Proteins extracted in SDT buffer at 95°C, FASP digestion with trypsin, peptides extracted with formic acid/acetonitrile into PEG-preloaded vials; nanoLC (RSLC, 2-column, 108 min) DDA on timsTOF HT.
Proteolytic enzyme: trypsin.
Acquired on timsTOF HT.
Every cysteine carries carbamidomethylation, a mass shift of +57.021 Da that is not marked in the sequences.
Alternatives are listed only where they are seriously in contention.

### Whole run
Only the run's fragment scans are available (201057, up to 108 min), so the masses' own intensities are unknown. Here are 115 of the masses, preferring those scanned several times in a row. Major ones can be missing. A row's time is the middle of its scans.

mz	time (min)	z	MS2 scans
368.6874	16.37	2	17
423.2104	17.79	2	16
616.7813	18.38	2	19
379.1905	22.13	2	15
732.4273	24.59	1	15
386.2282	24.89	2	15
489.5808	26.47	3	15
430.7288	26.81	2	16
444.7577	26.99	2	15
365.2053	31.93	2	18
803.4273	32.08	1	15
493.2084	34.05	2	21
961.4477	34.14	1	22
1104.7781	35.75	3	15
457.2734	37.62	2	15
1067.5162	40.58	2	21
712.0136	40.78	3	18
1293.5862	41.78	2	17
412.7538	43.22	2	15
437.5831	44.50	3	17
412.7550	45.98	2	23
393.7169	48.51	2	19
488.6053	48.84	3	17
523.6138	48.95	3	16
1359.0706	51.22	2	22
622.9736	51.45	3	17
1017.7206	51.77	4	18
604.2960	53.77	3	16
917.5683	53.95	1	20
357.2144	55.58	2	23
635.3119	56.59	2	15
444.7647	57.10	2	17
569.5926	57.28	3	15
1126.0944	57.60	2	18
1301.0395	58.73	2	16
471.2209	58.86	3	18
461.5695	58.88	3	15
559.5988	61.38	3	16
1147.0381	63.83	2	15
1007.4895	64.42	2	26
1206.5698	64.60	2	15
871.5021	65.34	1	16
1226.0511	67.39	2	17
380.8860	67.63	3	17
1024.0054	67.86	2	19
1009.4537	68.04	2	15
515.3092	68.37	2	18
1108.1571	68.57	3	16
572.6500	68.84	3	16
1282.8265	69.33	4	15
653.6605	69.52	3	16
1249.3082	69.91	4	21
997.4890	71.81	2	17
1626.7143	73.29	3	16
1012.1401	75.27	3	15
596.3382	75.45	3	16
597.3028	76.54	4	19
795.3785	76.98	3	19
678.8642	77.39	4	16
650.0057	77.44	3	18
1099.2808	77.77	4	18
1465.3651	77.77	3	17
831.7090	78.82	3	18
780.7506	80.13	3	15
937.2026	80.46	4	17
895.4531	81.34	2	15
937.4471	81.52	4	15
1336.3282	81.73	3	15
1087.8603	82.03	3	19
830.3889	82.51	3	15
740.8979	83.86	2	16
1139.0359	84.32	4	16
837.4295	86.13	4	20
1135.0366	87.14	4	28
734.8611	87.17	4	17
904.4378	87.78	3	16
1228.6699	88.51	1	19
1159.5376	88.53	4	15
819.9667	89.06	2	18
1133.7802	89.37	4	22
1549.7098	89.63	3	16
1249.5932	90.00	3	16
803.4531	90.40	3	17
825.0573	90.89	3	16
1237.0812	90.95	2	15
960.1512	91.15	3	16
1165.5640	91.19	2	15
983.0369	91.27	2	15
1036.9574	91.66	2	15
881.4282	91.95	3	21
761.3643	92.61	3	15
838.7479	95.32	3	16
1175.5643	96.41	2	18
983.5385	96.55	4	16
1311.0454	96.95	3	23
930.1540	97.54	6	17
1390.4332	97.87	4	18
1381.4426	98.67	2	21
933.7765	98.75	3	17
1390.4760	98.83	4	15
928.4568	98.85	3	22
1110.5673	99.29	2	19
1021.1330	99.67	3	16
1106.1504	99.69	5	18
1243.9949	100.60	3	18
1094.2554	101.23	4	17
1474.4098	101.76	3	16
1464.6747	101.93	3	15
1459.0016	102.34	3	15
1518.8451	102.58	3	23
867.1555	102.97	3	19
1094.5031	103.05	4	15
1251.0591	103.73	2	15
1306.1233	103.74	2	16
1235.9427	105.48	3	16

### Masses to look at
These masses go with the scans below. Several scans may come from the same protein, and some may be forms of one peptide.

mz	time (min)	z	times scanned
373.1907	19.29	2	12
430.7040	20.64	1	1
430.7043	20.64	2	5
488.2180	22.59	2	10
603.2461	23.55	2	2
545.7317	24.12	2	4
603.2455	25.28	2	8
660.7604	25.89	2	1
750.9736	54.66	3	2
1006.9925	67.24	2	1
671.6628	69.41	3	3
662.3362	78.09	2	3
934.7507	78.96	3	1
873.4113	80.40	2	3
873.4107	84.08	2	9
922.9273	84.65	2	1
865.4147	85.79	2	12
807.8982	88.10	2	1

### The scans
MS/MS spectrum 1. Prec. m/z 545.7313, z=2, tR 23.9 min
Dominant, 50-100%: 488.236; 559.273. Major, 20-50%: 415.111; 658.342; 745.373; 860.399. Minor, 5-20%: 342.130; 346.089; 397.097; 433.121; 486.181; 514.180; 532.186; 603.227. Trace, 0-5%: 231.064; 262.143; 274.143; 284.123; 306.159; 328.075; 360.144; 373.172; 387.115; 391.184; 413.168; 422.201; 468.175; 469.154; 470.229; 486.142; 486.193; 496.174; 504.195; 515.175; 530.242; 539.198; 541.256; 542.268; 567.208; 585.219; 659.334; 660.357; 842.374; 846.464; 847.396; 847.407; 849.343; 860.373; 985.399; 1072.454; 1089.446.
Possible sequences:
  DDDSVAPEDK (prob. 0.99)
Fragment assignments:
231.064 → b2
262.143 → y2
328.075 → b3-H2O
342.130 → int PED
346.089 → b3
373.172 → y3-H2O
391.184 → y3
413.168 → int APED
415.111 → b4-H2O
433.121 → b4
470.229 → y4-H2O
488.236 → y4
504.195 → a5
514.180 → b5-H2O
532.186 → b5
541.256 → y5-H2O
559.273 → y5
585.219 → b6-H2O
603.227 → b6
658.342 → y6
745.373 → y7
860.399 → y8

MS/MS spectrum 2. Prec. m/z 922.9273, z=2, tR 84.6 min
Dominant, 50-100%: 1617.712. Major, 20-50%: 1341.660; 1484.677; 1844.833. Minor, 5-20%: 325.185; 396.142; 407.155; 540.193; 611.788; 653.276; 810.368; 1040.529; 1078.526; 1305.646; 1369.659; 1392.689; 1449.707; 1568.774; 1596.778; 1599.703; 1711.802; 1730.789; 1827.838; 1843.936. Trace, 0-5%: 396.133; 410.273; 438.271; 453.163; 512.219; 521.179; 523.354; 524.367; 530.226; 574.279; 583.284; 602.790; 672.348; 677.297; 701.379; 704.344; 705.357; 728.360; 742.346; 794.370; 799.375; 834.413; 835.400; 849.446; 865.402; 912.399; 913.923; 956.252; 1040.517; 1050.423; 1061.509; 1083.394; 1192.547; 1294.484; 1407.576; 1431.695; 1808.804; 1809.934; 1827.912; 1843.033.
Possible sequences:
  NLPLIDEHEMLSGFDD (prob. 0.99)
Fragment assignments:
325.185 → b3
396.142 → y3
407.155 → int SGFD
410.273 → a4
438.271 → b4
453.163 → y4
540.193 → y5
653.276 → y6
705.357 → int PLIDEH
913.923 → prec-H2O++
1050.423 → y9
1061.509 → b9
1192.547 → b10
1294.484 → y11
1305.646 → b11
1392.689 → b12
1407.576 → y12
1431.695 → b13-H2O
1449.707 → b13
1568.774 → a14
1596.778 → b14
1599.703 → y14-H2O
1617.712 → y14
1711.802 → b15
1730.789 → y15
1844.833 → prec

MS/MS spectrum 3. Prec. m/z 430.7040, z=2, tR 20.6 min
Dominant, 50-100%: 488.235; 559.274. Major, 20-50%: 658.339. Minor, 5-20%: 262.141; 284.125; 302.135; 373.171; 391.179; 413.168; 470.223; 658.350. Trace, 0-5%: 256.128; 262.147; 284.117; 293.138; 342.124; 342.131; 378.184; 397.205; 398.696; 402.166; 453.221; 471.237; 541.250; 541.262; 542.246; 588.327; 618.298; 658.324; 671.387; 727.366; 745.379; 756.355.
Compared with scan 1, this peptide measures about 230.05 Da lighter. Shared peaks include that scan's y2, y3, y4, y5, y6 and y7. Moved by the same mass: scan 1's b5 to 302.135 (b3 here), b6 to 373.171 (b4 here).
Possible sequences:
  DSVAPEDK (prob. 0.99)
Fragment assignments:
262.141 → y2
284.125 → b3-H2O
302.135 → b3
342.131 → int PED
373.171 → b4
391.179 → y3
397.205 → int VAPE
413.168 → int APED
470.223 → b5
488.235 → y4
541.262 → y5-H2O
542.246 → y5-NH3
559.274 → y5
658.339 → y6
727.366 → y7-H2O
745.379 → y7

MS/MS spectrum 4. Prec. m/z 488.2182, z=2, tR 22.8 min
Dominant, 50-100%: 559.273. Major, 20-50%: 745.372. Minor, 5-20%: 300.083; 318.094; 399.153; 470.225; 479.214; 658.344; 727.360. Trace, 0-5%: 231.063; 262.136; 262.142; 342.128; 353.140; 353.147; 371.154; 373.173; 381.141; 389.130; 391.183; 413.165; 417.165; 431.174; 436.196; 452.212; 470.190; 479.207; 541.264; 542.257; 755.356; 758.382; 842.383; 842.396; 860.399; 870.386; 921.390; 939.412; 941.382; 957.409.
Compared with scan 1, this peptide measures about 115.03 Da lighter. The peaks in common include that scan's b2, y2, y3, y5, y6, y7 and y8. Moved by the same mass: scan 1's b4 to 318.094 (b3 here), b5 to 417.165 (b4 here).
Possible sequences:
  DDSVAPEDK (prob. 0.99)
Fragment assignments:
231.063 → b2
262.142 → y2
300.083 → b3-H2O
318.094 → b3
342.128 → int PED
373.173 → y3-H2O
391.183 → y3
399.153 → b4-H2O
413.165 → int APED
417.165 → b4
470.190 → b5-H2O
470.225 → y4-H2O
479.214 → prec-H2O++
541.264 → y5-H2O
559.273 → y5
658.344 → y6
727.360 → y7-H2O
745.372 → y7
842.383 → y8-H2O
860.399 → y8

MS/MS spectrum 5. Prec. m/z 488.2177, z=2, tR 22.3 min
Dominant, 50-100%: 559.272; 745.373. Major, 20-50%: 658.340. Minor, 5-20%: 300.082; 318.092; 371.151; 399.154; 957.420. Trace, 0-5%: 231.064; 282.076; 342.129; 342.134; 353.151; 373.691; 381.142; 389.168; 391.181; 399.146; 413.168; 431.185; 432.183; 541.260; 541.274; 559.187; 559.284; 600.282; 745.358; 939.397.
Same precursor as scan 4 and at about the same time. Shared peaks include scan 4's b2, b3, y3, y5, y6 and y7.
Possible sequences:
  DDSVAPEDK (prob. 0.98)
Fragment assignments:
231.064 → b2
300.082 → b3-H2O
318.092 → b3
342.129 → int PED
391.181 → y3
399.154 → b4-H2O
413.168 → int APED
541.260 → y5-H2O
559.272 → y5
658.340 → y6
745.373 → y7

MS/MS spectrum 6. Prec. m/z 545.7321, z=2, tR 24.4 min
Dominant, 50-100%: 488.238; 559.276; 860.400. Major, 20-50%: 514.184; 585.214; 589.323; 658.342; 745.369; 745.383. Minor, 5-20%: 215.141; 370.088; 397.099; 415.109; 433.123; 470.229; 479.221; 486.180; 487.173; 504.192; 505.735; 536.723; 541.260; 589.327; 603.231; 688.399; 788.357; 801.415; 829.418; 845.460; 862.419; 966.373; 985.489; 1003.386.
The same precursor as scan 1 and at about the same time. Shared peaks include that scan's b4, b6, y4, y5, y6, y7 and y8.
Possible sequences:
  DDDSVAPEDK (prob. 0.99)
Fragment assignments:
415.109 → b4-H2O
433.123 → b4
470.229 → y4-H2O
479.221 → y9-H2O++
488.238 → y4
514.184 → b5-H2O
536.723 → prec-H2O++
541.260 → y5-H2O
559.276 → y5
585.214 → b6-H2O
603.231 → b6
658.342 → y6
745.369 → y7
860.400 → y8

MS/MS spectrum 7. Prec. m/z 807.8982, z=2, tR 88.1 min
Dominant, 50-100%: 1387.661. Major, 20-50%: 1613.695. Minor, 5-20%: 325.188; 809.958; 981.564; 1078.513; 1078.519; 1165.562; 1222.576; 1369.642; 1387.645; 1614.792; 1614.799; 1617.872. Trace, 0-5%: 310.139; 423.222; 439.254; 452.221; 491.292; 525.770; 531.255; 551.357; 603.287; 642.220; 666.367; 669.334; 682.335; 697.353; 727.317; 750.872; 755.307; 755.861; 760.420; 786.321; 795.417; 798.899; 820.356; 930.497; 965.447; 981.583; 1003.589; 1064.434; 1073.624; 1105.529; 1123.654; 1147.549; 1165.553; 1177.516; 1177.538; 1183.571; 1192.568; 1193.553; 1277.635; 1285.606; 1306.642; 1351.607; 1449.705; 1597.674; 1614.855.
Against scan 2, this peptide measures about 230.06 Da lighter. Recurring here: scan 2's b3, b10 and b13. Shifted by that mass: scan 2's y5 to 310.139 (y3 here), y6 to 423.222 (y4 here), y9 to 820.356 (y7 here), y11 to 1064.434 (y9 here), y12 to 1177.516 (y10 here).
Possible sequences:
  NLPLIDEHEMLSGF (prob. 0.99)
Fragment assignments:
310.139 → y3
325.188 → b3
423.222 → y4
439.254 → int PLID
551.357 → b5
750.872 → y13++
795.417 → b7
798.899 → prec-H2O++
820.356 → y7
1064.434 → y9
1177.516 → y10
1192.568 → b10
1369.642 → y12-H2O
1387.661 → y12
1449.705 → b13

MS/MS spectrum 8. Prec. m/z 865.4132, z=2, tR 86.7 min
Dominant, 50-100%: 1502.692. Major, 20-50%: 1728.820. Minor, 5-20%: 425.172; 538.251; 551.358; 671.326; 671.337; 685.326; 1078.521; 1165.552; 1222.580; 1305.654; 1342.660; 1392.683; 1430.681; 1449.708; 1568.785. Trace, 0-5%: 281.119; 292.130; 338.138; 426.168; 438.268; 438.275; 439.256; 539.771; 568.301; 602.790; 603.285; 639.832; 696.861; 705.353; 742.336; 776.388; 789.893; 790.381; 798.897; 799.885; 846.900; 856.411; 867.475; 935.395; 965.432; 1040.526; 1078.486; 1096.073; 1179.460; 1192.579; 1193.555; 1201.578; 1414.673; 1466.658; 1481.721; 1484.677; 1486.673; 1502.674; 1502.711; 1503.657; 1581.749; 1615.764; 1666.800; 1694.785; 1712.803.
Compared with scan 2, the neutral mass is about 115.03 Da lighter. Shared peaks include that scan's b4, b11, b12 and b13. Moved by the same mass: scan 2's y4 to 338.138 (y3 here), y5 to 425.172 (y4 here), y6 to 538.251 (y5 here), y9 to 935.395 (y8 here), y11 to 1179.460 (y10 here).
Possible sequences:
  NLPLIDEHEMLSGFD (prob. 0.99)
Fragment assignments:
292.130 → int SGF
338.138 → y3
425.172 → y4
438.268 → b4
439.256 → int PLID
538.251 → y5
551.358 → b5
568.301 → int PLIDE
789.893 → b14-H2O++
790.381 → b14-NH3++
798.897 → b14++
856.411 → prec-H2O++
935.395 → y8
1179.460 → y10
1192.579 → b10
1305.654 → b11
1392.683 → b12
1449.708 → b13
1484.677 → y13-H2O
1502.692 → y13
1615.764 → y14

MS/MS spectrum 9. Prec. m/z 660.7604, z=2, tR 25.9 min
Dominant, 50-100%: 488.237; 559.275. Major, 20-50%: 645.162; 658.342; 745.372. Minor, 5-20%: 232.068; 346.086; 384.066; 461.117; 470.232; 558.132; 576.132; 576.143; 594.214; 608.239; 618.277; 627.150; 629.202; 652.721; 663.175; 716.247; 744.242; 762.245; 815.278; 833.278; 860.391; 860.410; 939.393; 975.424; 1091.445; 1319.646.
Compared with scan 6, the neutral mass is about 230.06 Da heavier. Shared peaks include that scan's y4, y5, y6, y7 and y8. Moved by the same mass: scan 6's b4 to 663.175 (b6 here), b6 to 833.278 (b8 here).
Possible sequences:
  DDDDDSVAPEDK (prob. 0.99)
Fragment assignments:
346.086 → b3
461.117 → b4
470.232 → y4-H2O
488.237 → y4
558.132 → b5-H2O
559.275 → y5
576.143 → b5
645.162 → b6-H2O
658.342 → y6
663.175 → b6
744.242 → b7-H2O
745.372 → y7
762.245 → b7
815.278 → b8-H2O
833.278 → b8
860.391 → y8
975.424 → y9

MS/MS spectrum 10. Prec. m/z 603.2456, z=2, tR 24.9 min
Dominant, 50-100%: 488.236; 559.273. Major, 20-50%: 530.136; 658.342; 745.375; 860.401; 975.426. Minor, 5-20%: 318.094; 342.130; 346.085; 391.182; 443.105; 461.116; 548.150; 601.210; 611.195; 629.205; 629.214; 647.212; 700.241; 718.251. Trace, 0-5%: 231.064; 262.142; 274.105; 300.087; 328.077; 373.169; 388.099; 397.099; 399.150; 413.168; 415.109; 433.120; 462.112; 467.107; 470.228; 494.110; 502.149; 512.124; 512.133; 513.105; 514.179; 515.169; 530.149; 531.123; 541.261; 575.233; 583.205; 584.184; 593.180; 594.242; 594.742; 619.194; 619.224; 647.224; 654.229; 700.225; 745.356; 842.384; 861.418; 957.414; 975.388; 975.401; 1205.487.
Against scan 6, the neutral mass is about 115.03 Da heavier. Shared peaks include scan 6's y4, y5, y6, y7 and y8. Moved by the same mass: scan 6's b4 to 548.150 (b5 here), b6 to 718.251 (b7 here).
Possible sequences:
  DDDDSVAPEDK (prob. 0.99)
Fragment assignments:
231.064 → b2
262.142 → y2
318.094 → a3
328.077 → b3-H2O
342.130 → int PED
346.085 → b3
373.169 → y3-H2O
391.182 → y3
413.168 → int APED
433.120 → a4
443.105 → b4-H2O
461.116 → b4
470.228 → y4-H2O
488.236 → y4
530.136 → b5-H2O
541.261 → y5-H2O
548.150 → b5
559.273 → y5
594.242 → prec-H2O++
594.742 → prec-NH3++
619.224 → a6
629.205 → b6-H2O
647.212 → b6
658.342 → y6
700.241 → b7-H2O
718.251 → b7
745.375 → y7
842.384 → y8-H2O
860.401 → y8
957.414 → y9-H2O
975.426 → y9
1205.487 → prec

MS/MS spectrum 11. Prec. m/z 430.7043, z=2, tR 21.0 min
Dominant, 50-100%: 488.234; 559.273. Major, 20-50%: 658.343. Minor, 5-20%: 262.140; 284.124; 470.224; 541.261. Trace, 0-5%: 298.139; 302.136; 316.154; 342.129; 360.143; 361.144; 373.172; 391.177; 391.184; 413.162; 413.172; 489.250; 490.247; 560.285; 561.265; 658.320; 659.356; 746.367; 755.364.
Same precursor as scan 3 and at about the same time. The peaks in common include scan 3's b3, b4, b5, y2, y3, y4, y5 and y6.
Possible sequences:
  DSVAPEDK (prob. 0.99)
Fragment assignments:
262.140 → y2
284.124 → b3-H2O
298.139 → int APE
302.136 → b3
342.129 → int PED
373.172 → b4
391.184 → y3
470.224 → b5
488.234 → y4
541.261 → y5-H2O
559.273 → y5
658.343 → y6

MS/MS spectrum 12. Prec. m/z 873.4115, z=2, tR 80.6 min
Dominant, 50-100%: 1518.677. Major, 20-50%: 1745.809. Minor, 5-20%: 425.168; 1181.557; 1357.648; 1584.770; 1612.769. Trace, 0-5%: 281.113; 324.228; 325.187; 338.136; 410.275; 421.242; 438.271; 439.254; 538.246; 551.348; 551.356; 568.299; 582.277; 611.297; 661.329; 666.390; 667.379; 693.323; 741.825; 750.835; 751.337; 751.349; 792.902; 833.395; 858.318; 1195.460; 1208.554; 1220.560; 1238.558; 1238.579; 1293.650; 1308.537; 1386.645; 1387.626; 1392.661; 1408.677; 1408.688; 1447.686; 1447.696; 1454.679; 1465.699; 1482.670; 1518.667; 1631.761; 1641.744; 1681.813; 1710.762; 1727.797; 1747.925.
Against scan 8, the neutral mass is about 16.00 Da heavier. Recurring here: scan 8's b4, b5, y3, y4 and y5. Moved by the same mass: scan 8's b10 to 1208.554, b12 to 1408.677, b13 to 1465.699, y10 to 1195.460, y13 to 1518.677.
Possible sequences:
  NLPLIDEHEM[Oxidation]LSGFD (prob. 0.85)
  NLPLIDEH[Oxidation]EMLSGFD (prob. 0.15)
The fragments leave the site open.
Fragment assignments, taking the likeliest candidate:
281.113 → y2
324.228 → int LPL
325.187 → b3
338.136 → y3
410.275 → a4
421.242 → b4-NH3
425.168 → y4
438.271 → b4
439.254 → int PLID
538.246 → y5
551.356 → b5
568.299 → int PLIDE
661.329 → b11++
750.835 → y13-H2O++
751.337 → y13-H2O++ isotope
1195.460 → y10
1208.554 → b10
1308.537 → y11
1408.677 → b12
1447.686 → b13-H2O
1454.679 → y13-CH4SO
1465.699 → b13
1518.677 → y13
1584.770 → a14
1612.769 → b14
1631.761 → y14
1745.809 → prec

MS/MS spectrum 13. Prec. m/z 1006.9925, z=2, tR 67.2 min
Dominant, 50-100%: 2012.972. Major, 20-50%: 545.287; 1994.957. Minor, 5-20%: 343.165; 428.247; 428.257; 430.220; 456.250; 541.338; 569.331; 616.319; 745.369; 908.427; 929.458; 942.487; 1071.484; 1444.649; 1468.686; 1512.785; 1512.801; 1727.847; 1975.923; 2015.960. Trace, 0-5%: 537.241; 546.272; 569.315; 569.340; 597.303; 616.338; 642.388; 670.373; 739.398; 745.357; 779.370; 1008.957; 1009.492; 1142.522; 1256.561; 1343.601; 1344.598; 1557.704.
Possible sequences:
  GVEGIITSNAYYEAPW[Oxidation]AR (prob. 0.65)
  GVEGIITSNAYYEAP[Oxidation]WAR (prob. 0.10)
The fragments leave the site open.
Fragment assignments, taking the likeliest candidate:
343.165 → b4
428.247 → a5
430.220 → y3-H2O
456.250 → b5
541.338 → a6
545.287 → y4
569.331 → b6
616.319 → y5
670.373 → b7
739.398 → b8-H2O
745.357 → y6
779.370 → y13++
908.427 → y7
942.487 → b10
1071.484 → y8
1142.522 → y9
1256.561 → y10
1343.601 → y11
1344.598 → y11 isotope
1444.649 → y12
1468.686 → b14
1557.704 → y13
1727.847 → y15
2012.972 → prec

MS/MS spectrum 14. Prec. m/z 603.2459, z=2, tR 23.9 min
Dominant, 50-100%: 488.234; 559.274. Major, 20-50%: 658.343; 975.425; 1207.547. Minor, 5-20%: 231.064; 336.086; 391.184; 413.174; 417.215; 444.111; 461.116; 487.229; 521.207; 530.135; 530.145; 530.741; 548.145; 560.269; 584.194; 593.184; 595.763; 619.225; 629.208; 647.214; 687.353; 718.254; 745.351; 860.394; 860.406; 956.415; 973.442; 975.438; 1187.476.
Same precursor as scan 10. The peaks in common include scan 10's b6, b7, y3, y4, y5, y6, y8 and y9.
Possible sequences:
  DDDDSVAPEDK (prob. 0.99)
Fragment assignments:
231.064 → b2
391.184 → y3
461.116 → b4
488.234 → y4
530.135 → b5-H2O
548.145 → b5
559.274 → y5
619.225 → a6
629.208 → b6-H2O
647.214 → b6
658.343 → y6
718.254 → b7
860.394 → y8
975.425 → y9

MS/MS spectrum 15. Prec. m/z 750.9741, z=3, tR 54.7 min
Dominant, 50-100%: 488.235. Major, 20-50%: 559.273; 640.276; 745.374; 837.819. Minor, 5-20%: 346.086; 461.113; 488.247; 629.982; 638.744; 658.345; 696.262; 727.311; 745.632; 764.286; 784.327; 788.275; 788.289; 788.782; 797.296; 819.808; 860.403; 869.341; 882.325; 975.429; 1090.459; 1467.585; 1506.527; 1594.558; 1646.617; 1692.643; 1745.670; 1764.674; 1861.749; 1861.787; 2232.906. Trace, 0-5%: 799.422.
Against scan 9, this peptide measures about 930.39 Da heavier. Recurring here: scan 9's y4, y5, y6, y7, y8 and y9. Shifted by that mass: that scan's b5 to 1506.527 (b13 here), b7 to 1692.643 (b15 here).
Possible sequences:
  EHEMLSGFDDDDDSVAPEDK (prob. 0.99)
Fragment assignments:
461.113 → int DDDD
488.235 → y4
559.273 → y5
638.744 → b11++
640.276 → b5
658.345 → y6
696.262 → b12++
727.311 → b6
745.374 → y7
784.327 → b7
788.275 → b14-H2O++
788.782 → b14-H2O++ isotope
797.296 → b14++
837.819 → b15-H2O++
860.403 → y8
882.325 → b16++
975.429 → y9
1090.459 → y10
1467.585 → y13
1506.527 → b13
1692.643 → b15
1745.670 → b16-H2O

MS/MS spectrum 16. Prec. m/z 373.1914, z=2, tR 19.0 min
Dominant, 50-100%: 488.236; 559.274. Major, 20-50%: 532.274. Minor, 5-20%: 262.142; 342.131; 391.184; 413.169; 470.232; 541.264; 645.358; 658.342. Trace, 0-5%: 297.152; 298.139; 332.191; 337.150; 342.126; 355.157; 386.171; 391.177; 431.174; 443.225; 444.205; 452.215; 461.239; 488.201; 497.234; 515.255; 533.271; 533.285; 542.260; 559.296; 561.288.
Against scan 3, this peptide measures about 115.03 Da lighter. Recurring here: that scan's y2, y3, y4, y5 and y6.
Possible sequences:
  SVAPEDK (prob. 0.99)
Fragment assignments:
262.142 → y2
298.139 → int APE
342.131 → int PED
391.184 → y3
413.169 → int APED
488.236 → y4
541.264 → y5-H2O
559.274 → y5
658.342 → y6

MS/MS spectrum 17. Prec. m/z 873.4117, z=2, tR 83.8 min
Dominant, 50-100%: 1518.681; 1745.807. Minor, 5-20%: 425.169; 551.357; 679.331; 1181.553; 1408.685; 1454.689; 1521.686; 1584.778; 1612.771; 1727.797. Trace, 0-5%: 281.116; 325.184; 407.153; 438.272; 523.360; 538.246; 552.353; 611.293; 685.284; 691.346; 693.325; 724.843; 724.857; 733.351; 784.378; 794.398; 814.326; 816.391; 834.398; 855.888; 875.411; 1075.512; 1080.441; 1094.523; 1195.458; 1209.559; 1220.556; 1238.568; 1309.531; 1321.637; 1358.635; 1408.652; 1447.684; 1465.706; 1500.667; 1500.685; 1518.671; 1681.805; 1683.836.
The same precursor as scan 12, but 3 min later. The peaks in common include that scan's b12, b13, b14, y2, y4, y5, y10 and y13.
Possible sequences:
  NLPLIDEHEM[Oxidation]LSGFD (prob. 0.98)
Fragment assignments:
281.116 → y2
325.184 → b3
407.153 → y4-H2O
425.169 → y4
438.272 → b4
523.360 → a5
538.246 → y5
551.357 → b5
685.284 → y6
724.843 → b13-NH3++
733.351 → b13++
814.326 → y7
816.391 → y14++
1080.441 → y9
1195.458 → y10
1321.637 → b11
1408.685 → b12
1447.684 → b13-H2O
1454.689 → y13-CH4SO
1465.706 → b13
1500.667 → y13-H2O
1518.681 → y13
1584.778 → a14
1612.771 → b14
1745.807 → prec

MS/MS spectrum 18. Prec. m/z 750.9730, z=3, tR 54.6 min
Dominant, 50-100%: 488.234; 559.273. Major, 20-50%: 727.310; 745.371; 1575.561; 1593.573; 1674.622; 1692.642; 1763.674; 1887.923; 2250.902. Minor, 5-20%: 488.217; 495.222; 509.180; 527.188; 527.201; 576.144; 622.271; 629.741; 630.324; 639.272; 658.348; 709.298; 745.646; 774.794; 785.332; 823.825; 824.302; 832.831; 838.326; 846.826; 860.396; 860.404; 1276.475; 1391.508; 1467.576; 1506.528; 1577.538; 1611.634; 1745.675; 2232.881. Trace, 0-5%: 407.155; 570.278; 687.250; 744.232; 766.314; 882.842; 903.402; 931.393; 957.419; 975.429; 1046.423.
The same precursor as scan 15 and at about the same time. Shared peaks include scan 15's b15, y4, y5, y6, y7, y8, y9 and y13.
Possible sequences:
  EHEMLSGFDDDDDSVAPEDK (prob. 0.99)
Fragment assignments:
407.155 → int SGFD
488.217 → y9++
488.234 → y4
509.180 → b4-H2O
527.188 → b4
559.273 → y5
622.271 → b5-H2O
629.741 → b11-H2O++
658.348 → y6
687.250 → b12-H2O++
709.298 → b6-H2O
727.310 → b6
745.371 → y7
766.314 → b7-H2O
846.826 → b15++
860.396 → y8
903.402 → a8
931.393 → b8
957.419 → y9-H2O
975.429 → y9
1046.423 → b9
1276.475 → b11
1391.508 → b12
1467.576 → y13
1506.528 → b13
1575.561 → b14-H2O
1593.573 → b14
1611.634 → y15
1674.622 → b15-H2O
1692.642 → b15
1745.675 → b16-H2O
1763.674 → b16
2250.902 → prec

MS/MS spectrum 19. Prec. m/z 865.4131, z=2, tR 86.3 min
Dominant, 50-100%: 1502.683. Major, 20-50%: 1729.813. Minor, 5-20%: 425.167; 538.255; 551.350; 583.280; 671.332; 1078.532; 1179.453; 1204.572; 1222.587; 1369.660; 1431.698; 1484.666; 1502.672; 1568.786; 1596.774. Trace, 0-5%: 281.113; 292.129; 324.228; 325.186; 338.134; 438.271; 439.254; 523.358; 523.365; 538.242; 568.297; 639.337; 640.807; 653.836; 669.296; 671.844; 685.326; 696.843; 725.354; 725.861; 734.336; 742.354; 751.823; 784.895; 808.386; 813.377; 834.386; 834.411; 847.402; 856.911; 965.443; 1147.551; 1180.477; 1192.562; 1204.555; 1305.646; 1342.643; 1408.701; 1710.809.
Same precursor as scan 8 and at about the same time. Shared peaks include that scan's b5, b10, b11, y3, y4, y5, y10 and y13.
Possible sequences:
  NLPLIDEHEMLSGFD (prob. 0.99)
Fragment assignments:
281.113 → y2
292.129 → int SGF
324.228 → int LPL
325.186 → b3
338.134 → y3
425.167 → y4
438.271 → b4
439.254 → int PLID
523.358 → a5
538.255 → y5
551.350 → b5
568.297 → int PLIDE
669.296 → y6
696.843 → b12++
725.354 → b13++
725.861 → b13++ isotope
808.386 → y14++
1179.453 → y10
1192.562 → b10
1305.646 → b11
1431.698 → b13-H2O
1484.666 → y13-H2O
1502.683 → y13
1596.774 → b14
1729.813 → prec

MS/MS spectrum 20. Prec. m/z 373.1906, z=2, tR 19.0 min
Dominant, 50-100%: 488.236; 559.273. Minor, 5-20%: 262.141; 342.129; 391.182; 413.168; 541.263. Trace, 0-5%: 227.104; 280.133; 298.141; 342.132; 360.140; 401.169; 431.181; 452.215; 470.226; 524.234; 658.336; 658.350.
The same precursor as scan 16 and at about the same time. Shared peaks include scan 16's y2, y3, y4, y5 and y6.
Possible sequences:
  SVAPEDK (prob. 0.99)
Fragment assignments:
227.104 → int PE
262.141 → y2
298.141 → int APE
342.129 → int PED
391.182 → y3
413.168 → int APED
470.226 → y4-H2O
488.236 → y4
541.263 → y5-H2O
559.273 → y5
658.336 → y6

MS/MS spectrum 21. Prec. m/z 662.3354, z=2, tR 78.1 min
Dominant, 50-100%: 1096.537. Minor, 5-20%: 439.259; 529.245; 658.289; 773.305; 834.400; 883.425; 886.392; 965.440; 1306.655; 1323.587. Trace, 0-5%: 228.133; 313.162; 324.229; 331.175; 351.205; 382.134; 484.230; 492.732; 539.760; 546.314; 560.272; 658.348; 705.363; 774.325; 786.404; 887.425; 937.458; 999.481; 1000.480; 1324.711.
Against scan 7, this peptide measures about 291.13 Da lighter. Shifted by that mass: that scan's y9 to 773.305 (y6 here), y10 to 886.392 (y7 here), y12 to 1096.537 (y9 here).
Possible sequences:
  NLPLIDEHEML (prob. 0.99)
Fragment assignments:
228.133 → b2
324.229 → int LPL
382.134 → int DEH
529.245 → y4
539.760 → y9-H2O++
658.289 → y5
773.305 → y6
886.392 → y7
999.481 → y8
1096.537 → y9

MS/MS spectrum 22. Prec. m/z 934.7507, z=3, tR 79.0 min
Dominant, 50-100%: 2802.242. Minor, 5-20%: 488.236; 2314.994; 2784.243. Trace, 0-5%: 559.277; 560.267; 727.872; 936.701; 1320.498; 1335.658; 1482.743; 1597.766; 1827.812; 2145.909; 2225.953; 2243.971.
Relative to scan 15, this peptide measures about 551.33 Da heavier. Shared peaks include scan 15's y4 and y5. Shifted by that mass: that scan's b7 to 1335.658 (b12 here), b15 to 2243.971 (b20 here).
Possible sequences:
  LPLIDEHEMLSGFDDDDDSVAPEDK (prob. 0.90)
Fragment assignments:
488.236 → y4
559.277 → y5
1320.498 → y12
1335.658 → b12
1482.743 → b13
1597.766 → b14
1827.812 → b16
2225.953 → b20-H2O
2243.971 → b20
2314.994 → b21
2802.242 → prec

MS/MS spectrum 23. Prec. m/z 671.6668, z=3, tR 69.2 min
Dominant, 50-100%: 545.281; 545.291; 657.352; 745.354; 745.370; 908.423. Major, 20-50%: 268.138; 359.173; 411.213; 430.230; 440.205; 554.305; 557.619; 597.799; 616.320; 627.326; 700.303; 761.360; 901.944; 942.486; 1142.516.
Possible sequences:
  GVEGIITSNAYYEAPW[Oxidation]AR (prob. 0.35)
  GVEGIITSNAYYEAP[Oxidation]WAR (prob. 0.05)
The fragments leave the site open.
Fragment assignments, taking the likeliest candidate:
545.281 → y4
616.320 → y5
745.370 → y6
908.423 → y7
942.486 → b10
1142.516 → y9

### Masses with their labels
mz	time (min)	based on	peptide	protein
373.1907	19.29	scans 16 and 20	SVAPEDK	Virion protein (A0A6M4B745)
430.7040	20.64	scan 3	DSVAPEDK	Virion protein (A0A6M4B745)
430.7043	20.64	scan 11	DSVAPEDK	Virion protein (A0A6M4B745)
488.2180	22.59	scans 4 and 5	DDSVAPEDK	Virion protein (A0A6M4B745)
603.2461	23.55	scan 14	DDDDSVAPEDK	Virion protein (A0A6M4B745)
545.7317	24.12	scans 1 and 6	DDDSVAPEDK	Virion protein (A0A6M4B745)
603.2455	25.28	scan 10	DDDDSVAPEDK	Virion protein (A0A6M4B745)
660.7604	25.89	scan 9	DDDDDSVAPEDK	Virion protein (A0A6M4B745)
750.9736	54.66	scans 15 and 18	EHEMLSGFDDDDDSVAPEDK	Virion protein (A0A6M4B745)
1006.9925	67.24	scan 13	GVEGIITSNAYYEAPW[Oxidation]AR (uncertain)	Virion protein (A0A6M4B745), if the peptide is right
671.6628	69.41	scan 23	GVEGIITSNAYYEAPW[Oxidation]AR (only a guess)	Virion protein (A0A6M4B745), if the peptide is right
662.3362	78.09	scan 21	NLPLIDEHEML	Virion protein (A0A6M4B745)
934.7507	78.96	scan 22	LPLIDEHEMLSGFDDDDDSVAPEDK	Virion protein (A0A6M4B745)
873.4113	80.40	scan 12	NLPLIDEHEM[Oxidation]LSGFD (site uncertain)	Virion protein (A0A6M4B745)
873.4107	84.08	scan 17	NLPLIDEHEM[Oxidation]LSGFD	Virion protein (A0A6M4B745)
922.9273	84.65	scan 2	NLPLIDEHEMLSGFDD	Virion protein (A0A6M4B745)
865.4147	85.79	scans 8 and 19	NLPLIDEHEMLSGFD	Virion protein (A0A6M4B745)
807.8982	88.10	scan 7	NLPLIDEHEMLSGF	Virion protein (A0A6M4B745)

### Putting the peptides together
- Scans 1, 2, 3, 4, 5, 6, 7, 8, 9, 10, 11, 12, 14, 15, 16, 17, 18, 19, 20, 21 and 22: 12 peptides of Virion protein (A0A6M4B745, Pseudomonas phage Epa15). These scans cover residues 64-89 of its 477 residues. Scans 13 and 23 may belong here too.